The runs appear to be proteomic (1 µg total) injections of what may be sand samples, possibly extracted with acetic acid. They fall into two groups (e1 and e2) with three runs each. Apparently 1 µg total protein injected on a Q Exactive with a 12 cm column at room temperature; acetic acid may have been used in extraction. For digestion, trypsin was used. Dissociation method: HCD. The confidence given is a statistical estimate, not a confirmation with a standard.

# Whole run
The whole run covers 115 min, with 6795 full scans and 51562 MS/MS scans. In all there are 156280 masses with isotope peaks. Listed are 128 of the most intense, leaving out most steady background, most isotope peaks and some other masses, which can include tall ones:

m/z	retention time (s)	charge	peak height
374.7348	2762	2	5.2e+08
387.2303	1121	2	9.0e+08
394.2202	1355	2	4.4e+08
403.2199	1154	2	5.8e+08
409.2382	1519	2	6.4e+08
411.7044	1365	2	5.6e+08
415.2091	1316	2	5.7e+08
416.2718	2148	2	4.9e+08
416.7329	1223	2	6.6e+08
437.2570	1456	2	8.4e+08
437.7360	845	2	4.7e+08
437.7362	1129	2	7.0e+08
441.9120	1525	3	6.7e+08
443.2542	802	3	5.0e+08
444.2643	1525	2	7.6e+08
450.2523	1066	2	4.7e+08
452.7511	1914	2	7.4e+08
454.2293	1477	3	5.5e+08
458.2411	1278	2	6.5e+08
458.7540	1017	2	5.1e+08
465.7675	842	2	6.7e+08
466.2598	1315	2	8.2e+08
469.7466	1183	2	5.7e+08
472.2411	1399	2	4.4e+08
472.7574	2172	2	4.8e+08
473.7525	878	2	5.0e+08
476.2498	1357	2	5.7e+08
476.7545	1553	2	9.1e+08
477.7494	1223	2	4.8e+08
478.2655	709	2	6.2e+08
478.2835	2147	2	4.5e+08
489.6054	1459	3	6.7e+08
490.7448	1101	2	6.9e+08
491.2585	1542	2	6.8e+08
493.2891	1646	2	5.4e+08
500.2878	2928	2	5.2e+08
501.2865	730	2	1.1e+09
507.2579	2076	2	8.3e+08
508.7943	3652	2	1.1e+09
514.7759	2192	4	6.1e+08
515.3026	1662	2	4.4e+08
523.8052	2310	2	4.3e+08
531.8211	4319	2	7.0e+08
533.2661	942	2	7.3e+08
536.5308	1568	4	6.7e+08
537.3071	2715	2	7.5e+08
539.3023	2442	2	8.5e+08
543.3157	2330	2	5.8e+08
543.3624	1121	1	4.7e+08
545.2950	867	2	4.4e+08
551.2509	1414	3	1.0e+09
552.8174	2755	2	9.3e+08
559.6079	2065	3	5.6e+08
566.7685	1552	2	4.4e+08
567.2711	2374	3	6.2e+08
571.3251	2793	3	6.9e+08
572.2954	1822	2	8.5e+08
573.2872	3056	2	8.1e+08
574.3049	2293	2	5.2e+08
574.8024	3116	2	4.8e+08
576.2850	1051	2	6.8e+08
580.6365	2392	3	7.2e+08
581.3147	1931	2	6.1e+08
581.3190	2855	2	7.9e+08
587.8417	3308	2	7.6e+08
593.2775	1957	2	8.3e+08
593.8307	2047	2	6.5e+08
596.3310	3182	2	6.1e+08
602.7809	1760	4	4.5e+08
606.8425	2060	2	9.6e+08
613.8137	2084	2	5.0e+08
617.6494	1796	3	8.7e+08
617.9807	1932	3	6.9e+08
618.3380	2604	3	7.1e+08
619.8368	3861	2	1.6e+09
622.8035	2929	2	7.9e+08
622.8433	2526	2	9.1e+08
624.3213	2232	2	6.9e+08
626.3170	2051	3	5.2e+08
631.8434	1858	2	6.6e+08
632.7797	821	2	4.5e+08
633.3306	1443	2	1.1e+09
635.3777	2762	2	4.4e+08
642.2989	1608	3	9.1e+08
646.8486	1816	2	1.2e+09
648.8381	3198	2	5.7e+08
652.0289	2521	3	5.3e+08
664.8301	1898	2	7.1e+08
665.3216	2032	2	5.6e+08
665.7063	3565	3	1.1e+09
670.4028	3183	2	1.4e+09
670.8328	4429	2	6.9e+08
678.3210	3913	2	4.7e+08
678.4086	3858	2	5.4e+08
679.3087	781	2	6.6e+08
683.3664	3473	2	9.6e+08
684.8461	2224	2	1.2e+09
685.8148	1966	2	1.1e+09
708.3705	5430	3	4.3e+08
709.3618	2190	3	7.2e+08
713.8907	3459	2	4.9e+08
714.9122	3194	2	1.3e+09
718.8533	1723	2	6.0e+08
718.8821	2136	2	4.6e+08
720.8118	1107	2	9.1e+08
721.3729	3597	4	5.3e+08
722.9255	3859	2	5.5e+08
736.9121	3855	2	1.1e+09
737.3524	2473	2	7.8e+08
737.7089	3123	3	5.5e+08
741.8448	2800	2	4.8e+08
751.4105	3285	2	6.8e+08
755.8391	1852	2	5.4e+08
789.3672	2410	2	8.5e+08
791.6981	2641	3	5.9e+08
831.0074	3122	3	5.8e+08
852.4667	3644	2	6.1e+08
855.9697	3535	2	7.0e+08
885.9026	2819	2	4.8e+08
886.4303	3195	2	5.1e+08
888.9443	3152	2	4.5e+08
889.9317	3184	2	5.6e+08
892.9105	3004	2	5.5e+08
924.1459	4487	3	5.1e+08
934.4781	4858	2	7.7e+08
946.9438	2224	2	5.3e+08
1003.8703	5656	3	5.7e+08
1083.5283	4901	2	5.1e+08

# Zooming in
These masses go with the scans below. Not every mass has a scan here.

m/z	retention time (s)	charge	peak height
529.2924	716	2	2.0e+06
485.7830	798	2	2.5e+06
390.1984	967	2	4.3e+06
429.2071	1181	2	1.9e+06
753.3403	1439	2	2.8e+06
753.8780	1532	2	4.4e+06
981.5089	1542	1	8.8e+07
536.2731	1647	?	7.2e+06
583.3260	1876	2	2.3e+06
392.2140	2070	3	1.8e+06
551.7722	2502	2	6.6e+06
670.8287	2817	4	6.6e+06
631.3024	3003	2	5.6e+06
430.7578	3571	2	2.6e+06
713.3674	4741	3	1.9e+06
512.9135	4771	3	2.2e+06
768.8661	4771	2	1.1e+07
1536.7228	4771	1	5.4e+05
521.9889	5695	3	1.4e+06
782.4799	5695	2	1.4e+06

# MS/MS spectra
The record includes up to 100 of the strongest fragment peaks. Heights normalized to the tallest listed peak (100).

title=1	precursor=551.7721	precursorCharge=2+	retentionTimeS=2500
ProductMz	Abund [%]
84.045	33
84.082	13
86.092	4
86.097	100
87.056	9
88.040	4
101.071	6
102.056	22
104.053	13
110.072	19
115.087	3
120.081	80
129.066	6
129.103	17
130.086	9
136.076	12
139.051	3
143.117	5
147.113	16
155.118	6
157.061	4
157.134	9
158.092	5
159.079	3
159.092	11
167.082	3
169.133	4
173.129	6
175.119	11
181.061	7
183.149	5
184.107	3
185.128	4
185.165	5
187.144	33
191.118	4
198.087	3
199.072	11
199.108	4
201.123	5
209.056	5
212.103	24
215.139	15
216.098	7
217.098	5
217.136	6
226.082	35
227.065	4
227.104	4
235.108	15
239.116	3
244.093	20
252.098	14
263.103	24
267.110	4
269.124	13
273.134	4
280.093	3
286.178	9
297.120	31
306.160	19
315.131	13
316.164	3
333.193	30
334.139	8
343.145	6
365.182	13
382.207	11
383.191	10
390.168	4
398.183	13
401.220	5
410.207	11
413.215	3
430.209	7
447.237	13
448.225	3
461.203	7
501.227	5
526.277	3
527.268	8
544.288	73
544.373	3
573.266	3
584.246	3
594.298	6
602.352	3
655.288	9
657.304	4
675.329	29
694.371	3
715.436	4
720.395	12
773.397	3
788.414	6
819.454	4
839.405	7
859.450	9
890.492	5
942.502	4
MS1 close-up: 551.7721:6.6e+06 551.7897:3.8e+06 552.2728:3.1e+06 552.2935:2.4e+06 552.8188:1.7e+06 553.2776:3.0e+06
Hits:
- ENALMPNWK, confident
Peak labels:
E-H2O immonium 84.045
K-NH3 immonium 84.082
L/I immonium 86.097
N immonium 87.056
a1 102.056
M immonium 104.053
y1-H2O 129.103
y1-NH3 130.086
y1 147.113
internal-AL-CO 157.134
W immonium 159.092
internal-PN-CO 184.107
internal-AL 185.128
internal-PN 212.103
a2 216.098
b2-H2O 226.082
b2-NH3 227.065
b2 244.093
b3-H2O 297.120
b3 315.131
y2-NH3 316.164
y2 333.193
internal-MPN 343.145
internal-PNW 398.183
b4-H2O 410.207
y3-NH3 430.209
y3 447.237
y4-H2O 526.277
y4 544.288
y5 675.329
y6 788.414
y7 859.450

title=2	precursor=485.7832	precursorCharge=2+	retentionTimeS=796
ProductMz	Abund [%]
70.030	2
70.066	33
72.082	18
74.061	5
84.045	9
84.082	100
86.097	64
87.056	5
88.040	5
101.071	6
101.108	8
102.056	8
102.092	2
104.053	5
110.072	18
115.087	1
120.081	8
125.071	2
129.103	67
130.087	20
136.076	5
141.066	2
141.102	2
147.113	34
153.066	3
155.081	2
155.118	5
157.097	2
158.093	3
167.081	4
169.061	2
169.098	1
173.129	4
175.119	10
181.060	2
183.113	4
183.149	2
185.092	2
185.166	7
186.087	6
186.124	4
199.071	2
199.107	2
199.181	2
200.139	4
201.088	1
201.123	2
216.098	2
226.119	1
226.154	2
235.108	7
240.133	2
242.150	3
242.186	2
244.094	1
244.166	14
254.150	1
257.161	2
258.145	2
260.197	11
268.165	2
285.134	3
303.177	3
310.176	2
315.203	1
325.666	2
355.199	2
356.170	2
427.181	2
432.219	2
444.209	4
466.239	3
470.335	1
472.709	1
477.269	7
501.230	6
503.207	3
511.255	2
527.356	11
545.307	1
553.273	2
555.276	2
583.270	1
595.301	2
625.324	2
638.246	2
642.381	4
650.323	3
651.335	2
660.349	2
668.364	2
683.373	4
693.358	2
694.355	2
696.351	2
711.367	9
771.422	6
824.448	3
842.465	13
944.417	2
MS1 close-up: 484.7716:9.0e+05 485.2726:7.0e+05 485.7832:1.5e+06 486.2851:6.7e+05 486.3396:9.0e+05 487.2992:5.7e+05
Hits:
- KAEDGPLLK, confident
Peak labels:
P immonium 70.066
E-H2O immonium 84.045
K-NH3 immonium 84.082
L/I immonium 86.097
D immonium 88.040
a1 101.108
E immonium 102.056
y1-H2O 129.103
y1-NH3 130.087
y1 147.113
b2-NH3 183.113
b2 200.139
y2-H2O 242.186
y2 260.197
internal-GPL 268.165
b4-NH3 427.181
b4 444.209
y4 470.335
precursor-NH3++ 477.269
b5 501.230
y5 527.356
y6 642.381
a7 683.373
b7-H2O 693.358
b7 711.367
y7 771.422
b8 824.448
y8 842.465

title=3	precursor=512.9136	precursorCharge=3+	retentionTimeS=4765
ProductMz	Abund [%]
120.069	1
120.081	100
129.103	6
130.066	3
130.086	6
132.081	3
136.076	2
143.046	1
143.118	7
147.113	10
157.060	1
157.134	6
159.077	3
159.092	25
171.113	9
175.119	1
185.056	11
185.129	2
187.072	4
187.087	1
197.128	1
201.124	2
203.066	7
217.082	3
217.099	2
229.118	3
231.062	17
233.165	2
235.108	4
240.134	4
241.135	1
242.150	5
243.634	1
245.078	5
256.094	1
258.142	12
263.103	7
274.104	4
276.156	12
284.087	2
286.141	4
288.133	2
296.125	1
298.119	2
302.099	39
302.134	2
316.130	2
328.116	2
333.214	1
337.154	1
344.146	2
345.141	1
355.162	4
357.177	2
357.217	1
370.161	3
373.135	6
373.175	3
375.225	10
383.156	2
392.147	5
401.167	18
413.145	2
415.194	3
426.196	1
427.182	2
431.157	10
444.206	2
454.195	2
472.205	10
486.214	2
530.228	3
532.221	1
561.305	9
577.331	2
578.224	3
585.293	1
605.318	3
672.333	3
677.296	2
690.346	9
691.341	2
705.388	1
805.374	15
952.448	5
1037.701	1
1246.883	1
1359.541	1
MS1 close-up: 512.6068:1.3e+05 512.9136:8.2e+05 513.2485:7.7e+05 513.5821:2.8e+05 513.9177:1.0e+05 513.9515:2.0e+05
Hits:
- DDAVALFDEWVEK, confident
Peak labels:
F immonium 120.081
y1-H2O 129.103
y1-NH3 130.086
internal-AV-CO 143.118
y1 147.113
internal-AL-CO 157.134
internal-DA-CO 159.077
W immonium 159.092
internal-AV 171.113
internal-AL 185.129
internal-DA 187.072
internal-VE-CO 201.124
a2 203.066
internal-DE-CO 217.082
internal-VE 229.118
b2 231.062
internal-FD-CO 235.108
internal-AVA 242.150
internal-DE 245.078
y2-H2O 258.142
internal-FD 263.103
a3 274.104
y2 276.156
b3-H2O 284.087
internal-DAV 286.141
internal-EW-CO 288.133
internal-EW-H2O 298.119
b3 302.099
internal-EW 316.130
internal-DAVA 357.177
y3-H2O 357.217
a4 373.175
y3 375.225
b4-H2O 383.156
internal-FDE 392.147
b4 401.167
internal-DEW-H2O 413.145
internal-DEW 431.157
a5 444.206
b5-H2O 454.195
b5 472.205
internal-DEWV 530.228
y4 561.305
internal-FDEW 578.224
b6 585.293
y5-H2O 672.333
y5 690.346
y6 805.374
y7 952.448

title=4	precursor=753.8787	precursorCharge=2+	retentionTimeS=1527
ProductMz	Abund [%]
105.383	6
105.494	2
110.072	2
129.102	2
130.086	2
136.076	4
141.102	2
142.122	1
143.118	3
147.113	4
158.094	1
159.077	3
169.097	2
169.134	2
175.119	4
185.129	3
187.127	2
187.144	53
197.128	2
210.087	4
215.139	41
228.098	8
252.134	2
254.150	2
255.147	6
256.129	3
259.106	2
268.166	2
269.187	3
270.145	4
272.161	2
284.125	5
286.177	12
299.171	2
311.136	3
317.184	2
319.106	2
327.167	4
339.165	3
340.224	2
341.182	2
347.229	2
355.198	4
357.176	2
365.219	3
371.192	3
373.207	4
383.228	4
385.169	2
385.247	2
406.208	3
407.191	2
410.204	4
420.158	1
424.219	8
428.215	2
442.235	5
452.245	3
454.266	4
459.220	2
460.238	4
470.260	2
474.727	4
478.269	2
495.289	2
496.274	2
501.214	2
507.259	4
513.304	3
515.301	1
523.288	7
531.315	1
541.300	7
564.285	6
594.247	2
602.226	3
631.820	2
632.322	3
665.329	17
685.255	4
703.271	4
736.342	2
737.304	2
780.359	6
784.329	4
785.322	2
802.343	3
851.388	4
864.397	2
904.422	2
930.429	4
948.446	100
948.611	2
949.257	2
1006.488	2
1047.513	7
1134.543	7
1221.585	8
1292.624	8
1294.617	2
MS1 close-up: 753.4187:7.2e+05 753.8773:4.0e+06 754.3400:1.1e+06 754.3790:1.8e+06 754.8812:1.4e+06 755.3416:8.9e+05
Hits:
- TLASSVPADTGC[Carbamidomethyl]TVK, confident
Peak labels:
y1-H2O 129.102
y1-NH3 130.086
internal-PA-CO 141.102
y1 147.113
internal-AS 159.077
internal-PA 169.097
internal-LA 185.129
a2 187.144
b2-H2O 197.128
b2 215.139
internal-LAS-H2O 254.150
b3-H2O 268.166
internal-LAS 272.161
internal-PAD 284.125
b3 286.177
internal-TGC[Carbamidomethyl] 319.106
y3 347.229
b4-H2O 355.198
internal-SSVP 371.192
b4 373.207
internal-PADT 385.169
internal-TGC[Carbamidomethyl]T 420.158
b5-H2O 442.235
b5 460.238
y9++ 474.727
y4 507.259
b6-H2O 541.300
y5 564.285
internal-PADTGC[Carbamidomethyl] 602.226
y6 665.329
y7 780.359
y8 851.388
y9-H2O 930.429
y9 948.446
y10 1047.513
y11 1134.543
y12 1221.585
y13 1292.624

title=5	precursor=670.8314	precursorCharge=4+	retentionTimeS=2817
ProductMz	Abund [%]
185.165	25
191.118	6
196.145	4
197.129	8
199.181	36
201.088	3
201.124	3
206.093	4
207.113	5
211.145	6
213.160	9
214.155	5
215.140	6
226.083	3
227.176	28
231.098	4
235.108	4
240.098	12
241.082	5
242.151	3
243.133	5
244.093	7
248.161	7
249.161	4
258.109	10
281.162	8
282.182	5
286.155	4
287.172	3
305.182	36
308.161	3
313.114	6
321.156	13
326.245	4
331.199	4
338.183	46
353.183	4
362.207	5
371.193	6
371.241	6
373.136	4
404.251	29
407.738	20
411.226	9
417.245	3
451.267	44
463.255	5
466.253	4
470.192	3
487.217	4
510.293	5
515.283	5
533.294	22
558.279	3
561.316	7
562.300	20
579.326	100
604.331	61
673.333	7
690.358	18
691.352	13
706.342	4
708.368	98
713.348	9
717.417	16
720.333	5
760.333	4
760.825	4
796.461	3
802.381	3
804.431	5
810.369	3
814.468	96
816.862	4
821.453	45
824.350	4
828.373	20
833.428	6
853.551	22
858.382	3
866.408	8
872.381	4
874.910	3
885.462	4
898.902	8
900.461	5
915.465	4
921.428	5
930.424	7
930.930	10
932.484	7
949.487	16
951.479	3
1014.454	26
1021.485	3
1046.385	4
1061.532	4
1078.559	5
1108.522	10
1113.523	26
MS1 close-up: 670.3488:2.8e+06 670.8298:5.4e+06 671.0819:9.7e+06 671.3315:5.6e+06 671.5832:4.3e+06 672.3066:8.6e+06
Hits: unidentified

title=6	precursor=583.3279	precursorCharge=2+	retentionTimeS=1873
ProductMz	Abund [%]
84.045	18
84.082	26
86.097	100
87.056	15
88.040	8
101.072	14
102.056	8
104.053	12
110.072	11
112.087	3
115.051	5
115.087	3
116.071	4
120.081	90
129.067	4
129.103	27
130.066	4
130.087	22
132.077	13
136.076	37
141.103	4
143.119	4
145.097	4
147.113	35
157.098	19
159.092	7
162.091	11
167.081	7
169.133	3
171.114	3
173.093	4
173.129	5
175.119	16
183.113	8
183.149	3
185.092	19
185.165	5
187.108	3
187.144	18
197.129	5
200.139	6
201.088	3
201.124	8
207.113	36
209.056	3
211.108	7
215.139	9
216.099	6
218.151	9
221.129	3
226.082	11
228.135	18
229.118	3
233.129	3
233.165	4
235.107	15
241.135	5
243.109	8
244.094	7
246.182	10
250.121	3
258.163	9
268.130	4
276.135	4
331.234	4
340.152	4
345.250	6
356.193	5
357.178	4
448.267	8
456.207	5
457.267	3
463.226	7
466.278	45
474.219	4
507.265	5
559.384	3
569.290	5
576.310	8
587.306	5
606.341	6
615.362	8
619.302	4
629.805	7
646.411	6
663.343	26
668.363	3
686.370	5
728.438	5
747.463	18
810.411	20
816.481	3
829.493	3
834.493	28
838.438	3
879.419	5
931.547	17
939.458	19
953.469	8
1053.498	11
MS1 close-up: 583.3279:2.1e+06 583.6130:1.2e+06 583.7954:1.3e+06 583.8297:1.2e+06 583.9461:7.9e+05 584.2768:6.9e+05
Hits:
- FSPSTSTIVVK, confident
Peak labels:
K-NH3 immonium 84.082
L/I immonium 86.097
F immonium 120.081
y1-H2O 129.103
y1-NH3 130.087
y1 147.113
a2 207.113
b2 235.107
y2 246.182
y3 345.250
y9-H2O++ 457.267
y9++ 466.278
internal-PSTST 474.219
y5 559.384
internal-PSTSTI 587.306
y6 646.411
y7 747.463
y8-H2O 816.481
y8 834.493
y9 931.547

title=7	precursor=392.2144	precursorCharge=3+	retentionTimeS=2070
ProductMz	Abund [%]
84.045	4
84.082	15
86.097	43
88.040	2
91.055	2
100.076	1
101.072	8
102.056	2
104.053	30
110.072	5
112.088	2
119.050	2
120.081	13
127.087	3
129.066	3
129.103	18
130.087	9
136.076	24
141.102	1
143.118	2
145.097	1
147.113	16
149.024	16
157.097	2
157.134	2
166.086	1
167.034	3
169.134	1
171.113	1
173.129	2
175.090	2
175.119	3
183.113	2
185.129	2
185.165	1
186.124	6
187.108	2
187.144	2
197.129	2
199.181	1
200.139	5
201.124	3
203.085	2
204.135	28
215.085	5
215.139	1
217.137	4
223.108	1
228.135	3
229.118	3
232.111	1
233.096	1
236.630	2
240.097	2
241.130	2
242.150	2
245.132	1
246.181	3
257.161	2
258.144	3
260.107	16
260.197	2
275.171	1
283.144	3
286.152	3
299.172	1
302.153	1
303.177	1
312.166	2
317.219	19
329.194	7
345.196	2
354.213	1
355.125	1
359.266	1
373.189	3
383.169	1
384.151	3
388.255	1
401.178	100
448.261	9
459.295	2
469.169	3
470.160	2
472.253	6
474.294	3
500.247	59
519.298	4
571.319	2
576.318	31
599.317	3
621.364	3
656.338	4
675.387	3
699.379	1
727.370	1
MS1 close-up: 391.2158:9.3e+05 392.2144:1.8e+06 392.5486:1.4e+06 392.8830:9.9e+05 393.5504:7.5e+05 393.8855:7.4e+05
Hits:
- REDVVGAMLGK, confident
Peak labels:
E-H2O immonium 84.045
K-NH3 immonium 84.082
L/I immonium 86.097
D immonium 88.040
internal-GA-CO 101.072
E immonium 102.056
M immonium 104.053
R-NH3 immonium 112.088
internal-GA 129.066
y1-H2O 129.103
y1-NH3 130.087
internal-LG-CO 143.118
y1 147.113
internal-VG 157.097
internal-LG 171.113
internal-AM-CO 175.090
y2-H2O 186.124
y2-NH3 187.108
internal-AM 203.085
y2 204.135
internal-ML-CO 217.137
internal-VGA 228.135
internal-ML 245.132
internal-GAM 260.107
b2 286.152
internal-MLG 302.153
y3 317.219
internal-GAML 373.189
b3-H2O 383.169
b3-NH3 384.151
b3 401.178
y4 448.261
a4 472.253
b4 500.247
y5 519.298
a5 571.319
y6 576.318
b5 599.317
b6 656.338
y7 675.387
a7 699.379
b7 727.370

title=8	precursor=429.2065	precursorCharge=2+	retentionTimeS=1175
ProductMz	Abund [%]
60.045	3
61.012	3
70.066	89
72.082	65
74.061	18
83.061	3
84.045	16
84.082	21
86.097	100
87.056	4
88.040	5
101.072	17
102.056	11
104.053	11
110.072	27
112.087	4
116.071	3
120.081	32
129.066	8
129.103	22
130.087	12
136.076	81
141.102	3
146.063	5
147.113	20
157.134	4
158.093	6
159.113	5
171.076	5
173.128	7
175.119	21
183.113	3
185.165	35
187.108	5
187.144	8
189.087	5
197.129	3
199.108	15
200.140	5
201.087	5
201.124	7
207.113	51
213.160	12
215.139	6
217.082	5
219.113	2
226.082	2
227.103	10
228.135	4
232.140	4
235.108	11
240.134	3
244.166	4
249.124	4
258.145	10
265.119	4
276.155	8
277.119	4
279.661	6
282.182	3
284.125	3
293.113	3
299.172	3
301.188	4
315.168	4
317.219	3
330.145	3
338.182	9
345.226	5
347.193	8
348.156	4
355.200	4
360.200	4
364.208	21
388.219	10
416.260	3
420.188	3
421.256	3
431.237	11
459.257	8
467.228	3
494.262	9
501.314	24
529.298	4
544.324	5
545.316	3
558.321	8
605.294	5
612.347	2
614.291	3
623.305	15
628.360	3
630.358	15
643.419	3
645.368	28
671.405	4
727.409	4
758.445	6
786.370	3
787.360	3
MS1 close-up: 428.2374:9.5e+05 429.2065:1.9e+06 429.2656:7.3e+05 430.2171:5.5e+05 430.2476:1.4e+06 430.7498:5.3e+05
Hits:
- AYEFAEK, confident
Peak labels:
E-H2O immonium 84.045
K-NH3 immonium 84.082
E immonium 102.056
F immonium 120.081
y1-H2O 129.103
y1-NH3 130.087
Y immonium 136.076
y1 147.113
a2 207.113
b2 235.108
y2-H2O 258.145
y2 276.155
internal-EFA-H2O 330.145
y3 347.193
internal-EFA 348.156
y4 494.262
y5-H2O 605.294
y5 623.305
y6 786.370
Likely co-fragmented peptide: GAPEGVLGR, charge 2, m/z 428.24; its peaks: b2 129.066, y1 175.119, y2 232.140, y3 345.226, y5 501.314, y6 630.358, y7 727.409

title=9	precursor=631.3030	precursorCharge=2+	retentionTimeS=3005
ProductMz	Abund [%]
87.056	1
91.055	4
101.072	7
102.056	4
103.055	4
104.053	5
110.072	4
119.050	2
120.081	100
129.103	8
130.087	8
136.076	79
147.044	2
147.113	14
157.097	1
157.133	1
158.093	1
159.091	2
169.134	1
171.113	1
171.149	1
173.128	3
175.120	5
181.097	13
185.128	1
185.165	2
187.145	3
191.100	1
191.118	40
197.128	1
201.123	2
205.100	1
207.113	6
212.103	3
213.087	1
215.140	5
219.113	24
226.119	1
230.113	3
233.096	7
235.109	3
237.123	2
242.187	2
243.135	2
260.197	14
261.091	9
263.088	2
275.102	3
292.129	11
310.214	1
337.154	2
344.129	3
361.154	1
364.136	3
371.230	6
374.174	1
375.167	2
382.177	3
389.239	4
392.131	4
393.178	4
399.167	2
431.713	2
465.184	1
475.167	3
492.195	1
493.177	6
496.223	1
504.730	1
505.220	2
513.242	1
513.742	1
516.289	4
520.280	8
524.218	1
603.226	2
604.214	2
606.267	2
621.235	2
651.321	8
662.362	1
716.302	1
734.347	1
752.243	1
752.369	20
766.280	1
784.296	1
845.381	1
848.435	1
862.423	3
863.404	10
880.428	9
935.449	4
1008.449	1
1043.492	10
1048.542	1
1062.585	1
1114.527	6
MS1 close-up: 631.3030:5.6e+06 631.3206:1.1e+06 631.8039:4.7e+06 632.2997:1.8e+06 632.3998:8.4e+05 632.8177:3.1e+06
Hits:
- FAYQTMMEIK, confident
Peak labels:
Q immonium 101.072
E immonium 102.056
M immonium 104.053
F immonium 120.081
y1-H2O 129.103
y1-NH3 130.087
Y immonium 136.076
y1 147.113
a2 191.118
internal-TM-CO 205.100
internal-AY-CO 207.113
internal-QT-H2O 212.103
internal-EI-CO 215.140
b2 219.113
internal-QT 230.113
internal-TM 233.096
internal-AY 235.109
y2-H2O 242.187
internal-EI 243.135
y2 260.197
internal-ME 261.091
internal-MM 263.088
internal-YQ 292.129
internal-QTM 361.154
internal-TMM 364.136
y3-H2O 371.230
internal-MEI 374.174
internal-YQT-H2O 375.167
b3 382.177
y3 389.239
internal-MME 392.131
internal-YQT 393.178
y7-H2O++ 431.713
internal-QTMM 492.195
internal-TMME 493.177
y8-H2O++ 513.242
y8-NH3++ 513.742
y4 520.280
internal-YQTM 524.218
y5 651.321
y6 752.369
y7-H2O 862.423
y7-NH3 863.404
y7 880.428
y8 1043.492
y9 1114.527

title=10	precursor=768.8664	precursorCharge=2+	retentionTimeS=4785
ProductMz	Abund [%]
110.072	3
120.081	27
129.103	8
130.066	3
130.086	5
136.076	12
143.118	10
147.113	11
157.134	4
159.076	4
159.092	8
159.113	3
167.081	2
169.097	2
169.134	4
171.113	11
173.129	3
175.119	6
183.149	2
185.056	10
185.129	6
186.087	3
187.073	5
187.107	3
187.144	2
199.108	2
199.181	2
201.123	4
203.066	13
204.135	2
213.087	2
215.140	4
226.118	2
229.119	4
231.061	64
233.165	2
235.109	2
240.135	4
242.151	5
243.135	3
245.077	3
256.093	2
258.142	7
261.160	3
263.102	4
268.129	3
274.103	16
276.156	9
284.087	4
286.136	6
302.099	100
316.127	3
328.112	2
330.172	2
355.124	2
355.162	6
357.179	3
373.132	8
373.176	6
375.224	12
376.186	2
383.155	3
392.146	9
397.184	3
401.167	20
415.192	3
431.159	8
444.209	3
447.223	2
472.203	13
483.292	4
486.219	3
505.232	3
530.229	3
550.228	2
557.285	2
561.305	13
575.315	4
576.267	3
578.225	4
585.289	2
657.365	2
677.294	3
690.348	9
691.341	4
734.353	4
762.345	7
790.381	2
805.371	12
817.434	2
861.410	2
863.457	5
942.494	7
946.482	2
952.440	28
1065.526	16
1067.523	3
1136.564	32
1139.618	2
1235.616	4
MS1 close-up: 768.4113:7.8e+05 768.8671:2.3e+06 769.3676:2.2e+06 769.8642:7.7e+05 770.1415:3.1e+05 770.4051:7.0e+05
The same neutral mass as scan 3, at another charge and at about the same time. Shared peaks include scan 3's b6, y1, y2, y3, y4, y5, y6 and y7.
Hits:
- DDAVALFDEWVEK, confident
Peak labels:
F immonium 120.081
y1-H2O 129.103
y1-NH3 130.086
internal-AV-CO 143.118
y1 147.113
internal-AL-CO 157.134
internal-DA-CO 159.076
W immonium 159.092
internal-AV 171.113
internal-AL 185.129
internal-DA 187.073
internal-VE-CO 201.123
a2 203.066
internal-VE 229.119
b2 231.061
internal-LF-CO 233.165
internal-FD-CO 235.109
internal-AVA 242.151
internal-DE 245.077
y2-H2O 258.142
internal-LF 261.160
internal-FD 263.102
a3 274.103
y2 276.156
b3-H2O 284.087
b3 302.099
internal-EW 316.127
internal-DAVA 357.179
y3 375.224
internal-LFD 376.186
b4-H2O 383.155
internal-FDE 392.146
b4 401.167
internal-DEW 431.159
a5 444.209
internal-ALFD 447.223
b5 472.203
internal-LFDE 505.232
internal-DEWV 530.229
y4 561.305
internal-FDEW 578.225
b6 585.289
y5 690.348
y6 805.371
y7 952.440
y8 1065.526
y9 1136.564

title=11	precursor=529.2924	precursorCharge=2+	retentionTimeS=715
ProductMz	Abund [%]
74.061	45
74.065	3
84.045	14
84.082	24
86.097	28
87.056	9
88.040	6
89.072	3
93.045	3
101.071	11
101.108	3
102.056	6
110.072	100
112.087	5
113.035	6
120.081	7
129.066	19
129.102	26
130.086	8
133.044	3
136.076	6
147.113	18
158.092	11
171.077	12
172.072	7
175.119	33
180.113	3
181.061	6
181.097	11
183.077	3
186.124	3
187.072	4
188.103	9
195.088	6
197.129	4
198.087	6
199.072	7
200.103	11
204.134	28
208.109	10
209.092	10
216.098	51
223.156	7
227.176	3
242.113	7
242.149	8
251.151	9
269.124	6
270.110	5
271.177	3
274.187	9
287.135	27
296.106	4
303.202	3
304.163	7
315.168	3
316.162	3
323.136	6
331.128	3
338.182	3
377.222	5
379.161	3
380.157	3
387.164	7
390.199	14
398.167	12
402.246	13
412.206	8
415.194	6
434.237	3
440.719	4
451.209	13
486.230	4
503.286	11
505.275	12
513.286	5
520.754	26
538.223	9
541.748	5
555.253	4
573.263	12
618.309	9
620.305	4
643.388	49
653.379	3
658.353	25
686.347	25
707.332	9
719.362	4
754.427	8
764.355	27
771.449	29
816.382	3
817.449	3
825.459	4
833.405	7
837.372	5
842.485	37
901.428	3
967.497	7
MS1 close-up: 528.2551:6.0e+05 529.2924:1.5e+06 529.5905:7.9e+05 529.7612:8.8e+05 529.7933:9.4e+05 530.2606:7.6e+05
Hits:
- TNAQIQQVR, confident
Peak labels:
a1 74.061
Q-NH3 immonium 84.045
L/I immonium 86.097
N immonium 87.056
Q immonium 101.071
R-NH3 immonium 112.087
y1-NH3 158.092
y1 175.119
a2 188.103
b2-H2O 198.087
b2-NH3 199.072
b2 216.098
b3-H2O 269.124
b3-NH3 270.110
y2 274.187
b3 287.135
b4-NH3 398.167
y3 402.246
b4 415.194
y5 643.388
y6-NH3 754.427
y6 771.449
y7-NH3 825.459
y7 842.485
Likely co-fragmented peptide: RDDVSLHGSDATSAR, charge 3, m/z 529.59; its peaks: b3 387.164, y4 434.237, b4 486.230, y5 505.275, b5 573.263, y6 620.305, b6 686.347, y7 707.332, y8 764.355

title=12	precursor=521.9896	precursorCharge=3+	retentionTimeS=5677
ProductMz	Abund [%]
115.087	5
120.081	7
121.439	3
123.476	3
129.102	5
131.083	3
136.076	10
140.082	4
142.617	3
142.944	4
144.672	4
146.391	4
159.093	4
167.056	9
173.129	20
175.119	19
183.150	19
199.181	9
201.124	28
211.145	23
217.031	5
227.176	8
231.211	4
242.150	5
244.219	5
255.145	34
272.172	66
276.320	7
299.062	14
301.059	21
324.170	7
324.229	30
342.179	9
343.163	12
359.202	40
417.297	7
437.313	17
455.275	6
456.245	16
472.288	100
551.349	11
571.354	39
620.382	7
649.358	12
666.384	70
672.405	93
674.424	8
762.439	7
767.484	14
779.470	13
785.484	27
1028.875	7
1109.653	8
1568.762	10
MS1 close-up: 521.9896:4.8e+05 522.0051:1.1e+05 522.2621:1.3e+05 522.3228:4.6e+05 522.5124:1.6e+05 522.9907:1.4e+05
Hits:
- PLLLNDLLTVLSPR, confident
Peak labels:
internal-TV-CO 173.129
y1 175.119
a2 183.150
internal-LL-CO 199.181
internal-TV 201.124
b2 211.145
internal-LL 227.176
y2-NH3 255.145
y2 272.172
b3 324.229
y3-NH3 342.179
internal-LND 343.163
y3 359.202
b4 437.313
internal-LLND 456.245
y4 472.288
b5 551.349
y5 571.354
b6-NH3 649.358
b6 666.384
y6 672.405
b7-NH3 762.439
y7-H2O 767.484
b7 779.470
y7 785.484

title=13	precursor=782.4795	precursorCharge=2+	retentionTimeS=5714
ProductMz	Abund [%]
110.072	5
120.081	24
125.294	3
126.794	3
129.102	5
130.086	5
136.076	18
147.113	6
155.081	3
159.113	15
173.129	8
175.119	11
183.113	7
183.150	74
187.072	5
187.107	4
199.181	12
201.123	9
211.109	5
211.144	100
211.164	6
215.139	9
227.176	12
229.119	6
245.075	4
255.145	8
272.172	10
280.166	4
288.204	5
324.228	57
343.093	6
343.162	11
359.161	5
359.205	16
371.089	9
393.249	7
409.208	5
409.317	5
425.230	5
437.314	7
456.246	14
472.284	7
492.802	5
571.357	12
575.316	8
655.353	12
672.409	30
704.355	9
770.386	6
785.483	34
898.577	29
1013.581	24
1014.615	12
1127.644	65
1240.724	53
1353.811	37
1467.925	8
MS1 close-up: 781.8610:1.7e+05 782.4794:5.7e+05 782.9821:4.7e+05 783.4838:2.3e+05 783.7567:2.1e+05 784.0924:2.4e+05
The same neutral mass as scan 12, in a different charge state. The peaks in common include scan 12's b4, y1, y2, y3, y4, y5, y6 and y7.
Hits:
- PLLLNDLLTVLSPR, confident
Peak labels:
internal-TV-CO 173.129
y1 175.119
internal-TV-H2O 183.113
a2 183.150
internal-LL-CO 199.181
internal-TV 201.123
b2 211.144
internal-LT 215.139
internal-LL 227.176
internal-DL 229.119
y2-NH3 255.145
y2 272.172
b3 324.228
internal-LND 343.162
y3 359.205
y7++ 393.249
a4 409.317
b4 437.314
internal-LLND 456.246
y4 472.284
y5 571.357
y6 672.409
y7 785.483
y8 898.577
y10 1127.644
y11 1240.724
y12 1353.811

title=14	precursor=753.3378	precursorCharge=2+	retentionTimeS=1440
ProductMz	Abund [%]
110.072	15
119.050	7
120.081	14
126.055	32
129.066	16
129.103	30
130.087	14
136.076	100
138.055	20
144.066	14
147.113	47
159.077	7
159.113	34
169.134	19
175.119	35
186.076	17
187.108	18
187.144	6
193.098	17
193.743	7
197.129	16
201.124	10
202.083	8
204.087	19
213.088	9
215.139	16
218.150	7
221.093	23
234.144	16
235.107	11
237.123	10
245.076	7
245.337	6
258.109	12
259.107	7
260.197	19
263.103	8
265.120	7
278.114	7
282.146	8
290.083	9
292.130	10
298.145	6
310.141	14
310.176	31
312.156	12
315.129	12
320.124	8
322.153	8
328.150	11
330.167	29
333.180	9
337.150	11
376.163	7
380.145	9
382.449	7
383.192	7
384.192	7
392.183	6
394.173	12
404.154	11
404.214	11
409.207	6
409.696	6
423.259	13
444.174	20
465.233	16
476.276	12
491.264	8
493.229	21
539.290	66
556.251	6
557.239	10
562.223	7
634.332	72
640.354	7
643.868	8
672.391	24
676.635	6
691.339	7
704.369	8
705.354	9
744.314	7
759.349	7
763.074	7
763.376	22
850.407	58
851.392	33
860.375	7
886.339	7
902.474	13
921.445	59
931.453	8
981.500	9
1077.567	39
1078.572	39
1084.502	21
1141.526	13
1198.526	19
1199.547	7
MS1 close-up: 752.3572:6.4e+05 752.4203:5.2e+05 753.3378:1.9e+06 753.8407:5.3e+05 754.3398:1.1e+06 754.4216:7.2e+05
Hits:
- YGSGGYASEPYAQR, confident
Peak labels:
Y immonium 136.076
y1 175.119
a2 193.098
internal-GSG 202.083
b2 221.093
internal-GSGG 259.107
internal-GGY 278.114
internal-GYA 292.130
b5-H2O 404.154
y5 634.332
y6 763.376
y7 850.407
y8 921.445
y9 1084.502
y10 1141.526

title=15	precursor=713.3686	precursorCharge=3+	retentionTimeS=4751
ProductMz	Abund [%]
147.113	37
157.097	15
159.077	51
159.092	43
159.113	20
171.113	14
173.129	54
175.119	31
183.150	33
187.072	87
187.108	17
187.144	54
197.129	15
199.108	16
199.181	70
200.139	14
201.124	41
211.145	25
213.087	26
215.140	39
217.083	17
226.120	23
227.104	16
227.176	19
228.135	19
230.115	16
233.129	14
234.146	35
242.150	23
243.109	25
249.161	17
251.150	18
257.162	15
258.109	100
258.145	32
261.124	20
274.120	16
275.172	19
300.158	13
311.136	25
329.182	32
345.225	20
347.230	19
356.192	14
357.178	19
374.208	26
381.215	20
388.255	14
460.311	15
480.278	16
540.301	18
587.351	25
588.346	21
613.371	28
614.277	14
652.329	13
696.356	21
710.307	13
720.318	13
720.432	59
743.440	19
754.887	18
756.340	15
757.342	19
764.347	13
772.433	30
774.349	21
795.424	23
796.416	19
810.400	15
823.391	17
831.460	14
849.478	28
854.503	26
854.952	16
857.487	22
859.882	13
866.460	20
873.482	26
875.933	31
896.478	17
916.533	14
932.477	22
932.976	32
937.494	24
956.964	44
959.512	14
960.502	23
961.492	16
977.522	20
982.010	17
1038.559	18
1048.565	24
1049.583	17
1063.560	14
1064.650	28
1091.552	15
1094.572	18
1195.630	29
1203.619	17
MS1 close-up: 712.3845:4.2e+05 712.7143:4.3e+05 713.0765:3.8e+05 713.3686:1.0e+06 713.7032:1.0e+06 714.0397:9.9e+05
Hits:
- DAAVAESWLFAQEPYLISK, confident
Peak labels:
y1 147.113
a2 159.077
W immonium 159.092
b2 187.072
a3 230.115
y2 234.146
internal-AAV 242.150
b3 258.109
internal-VAE 300.158
a4 329.182
y3 347.230
b4 357.178
internal-PYL 374.208
y4 460.311
y6 720.432
y7-H2O 831.460
y7 849.478
y16-NH3++ 932.477
y16-NH3++ isotope 932.976
y8-H2O 959.512
y8-NH3 960.502
y8 977.522
y9 1048.565
y10 1195.630

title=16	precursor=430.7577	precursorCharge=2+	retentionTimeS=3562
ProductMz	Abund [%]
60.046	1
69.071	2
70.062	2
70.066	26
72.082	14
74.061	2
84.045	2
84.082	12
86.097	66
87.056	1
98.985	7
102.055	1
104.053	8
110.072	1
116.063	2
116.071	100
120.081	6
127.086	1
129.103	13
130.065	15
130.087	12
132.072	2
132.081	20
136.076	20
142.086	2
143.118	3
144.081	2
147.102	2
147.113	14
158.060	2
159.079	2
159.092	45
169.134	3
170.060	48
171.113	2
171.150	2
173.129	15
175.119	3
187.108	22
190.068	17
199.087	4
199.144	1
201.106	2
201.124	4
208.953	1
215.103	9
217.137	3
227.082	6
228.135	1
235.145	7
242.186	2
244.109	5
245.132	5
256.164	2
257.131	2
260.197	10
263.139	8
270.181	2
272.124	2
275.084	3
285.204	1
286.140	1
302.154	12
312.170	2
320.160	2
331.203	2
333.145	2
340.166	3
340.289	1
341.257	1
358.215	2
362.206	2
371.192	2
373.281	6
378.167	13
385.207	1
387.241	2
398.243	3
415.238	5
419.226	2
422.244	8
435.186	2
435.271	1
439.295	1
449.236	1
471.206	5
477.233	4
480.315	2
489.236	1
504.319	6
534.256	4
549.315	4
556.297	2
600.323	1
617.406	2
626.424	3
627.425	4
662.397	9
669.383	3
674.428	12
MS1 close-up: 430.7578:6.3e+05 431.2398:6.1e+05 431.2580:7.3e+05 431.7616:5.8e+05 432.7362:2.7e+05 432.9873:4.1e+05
Hits:
- WGIMLLK, confident
Peak labels:
K-NH3 immonium 84.082
L/I immonium 86.097
M immonium 104.053
y1-H2O 129.103
y1-NH3 130.087
y1 147.113
W immonium 159.092
y2-H2O 242.186
b2 244.109
y2 260.197
internal-GIM 302.154
internal-IML 358.215
y3 373.281
internal-GIML 415.238
precursor-NH3++ 422.244
y4 504.319
y5 617.406
y6 674.428

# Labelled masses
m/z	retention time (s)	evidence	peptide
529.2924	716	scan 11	TNAQIQQVR
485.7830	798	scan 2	KAEDGPLLK
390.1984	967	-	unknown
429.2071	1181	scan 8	AYEFAEK
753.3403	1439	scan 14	YGSGGYASEPYAQR
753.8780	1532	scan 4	TLASSVPADTGC[Carbamidomethyl]TVK
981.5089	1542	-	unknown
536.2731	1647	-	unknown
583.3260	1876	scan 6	FSPSTSTIVVK
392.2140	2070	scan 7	REDVVGAMLGK
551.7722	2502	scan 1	ENALMPNWK
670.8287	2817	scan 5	unknown
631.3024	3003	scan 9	FAYQTMMEIK
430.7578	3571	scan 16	WGIMLLK
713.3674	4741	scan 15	DAAVAESWLFAQEPYLISK
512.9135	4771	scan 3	DDAVALFDEWVEK
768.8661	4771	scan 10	DDAVALFDEWVEK
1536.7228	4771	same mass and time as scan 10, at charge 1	DDAVALFDEWVEK
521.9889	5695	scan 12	PLLLNDLLTVLSPR
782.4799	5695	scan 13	PLLLNDLLTVLSPR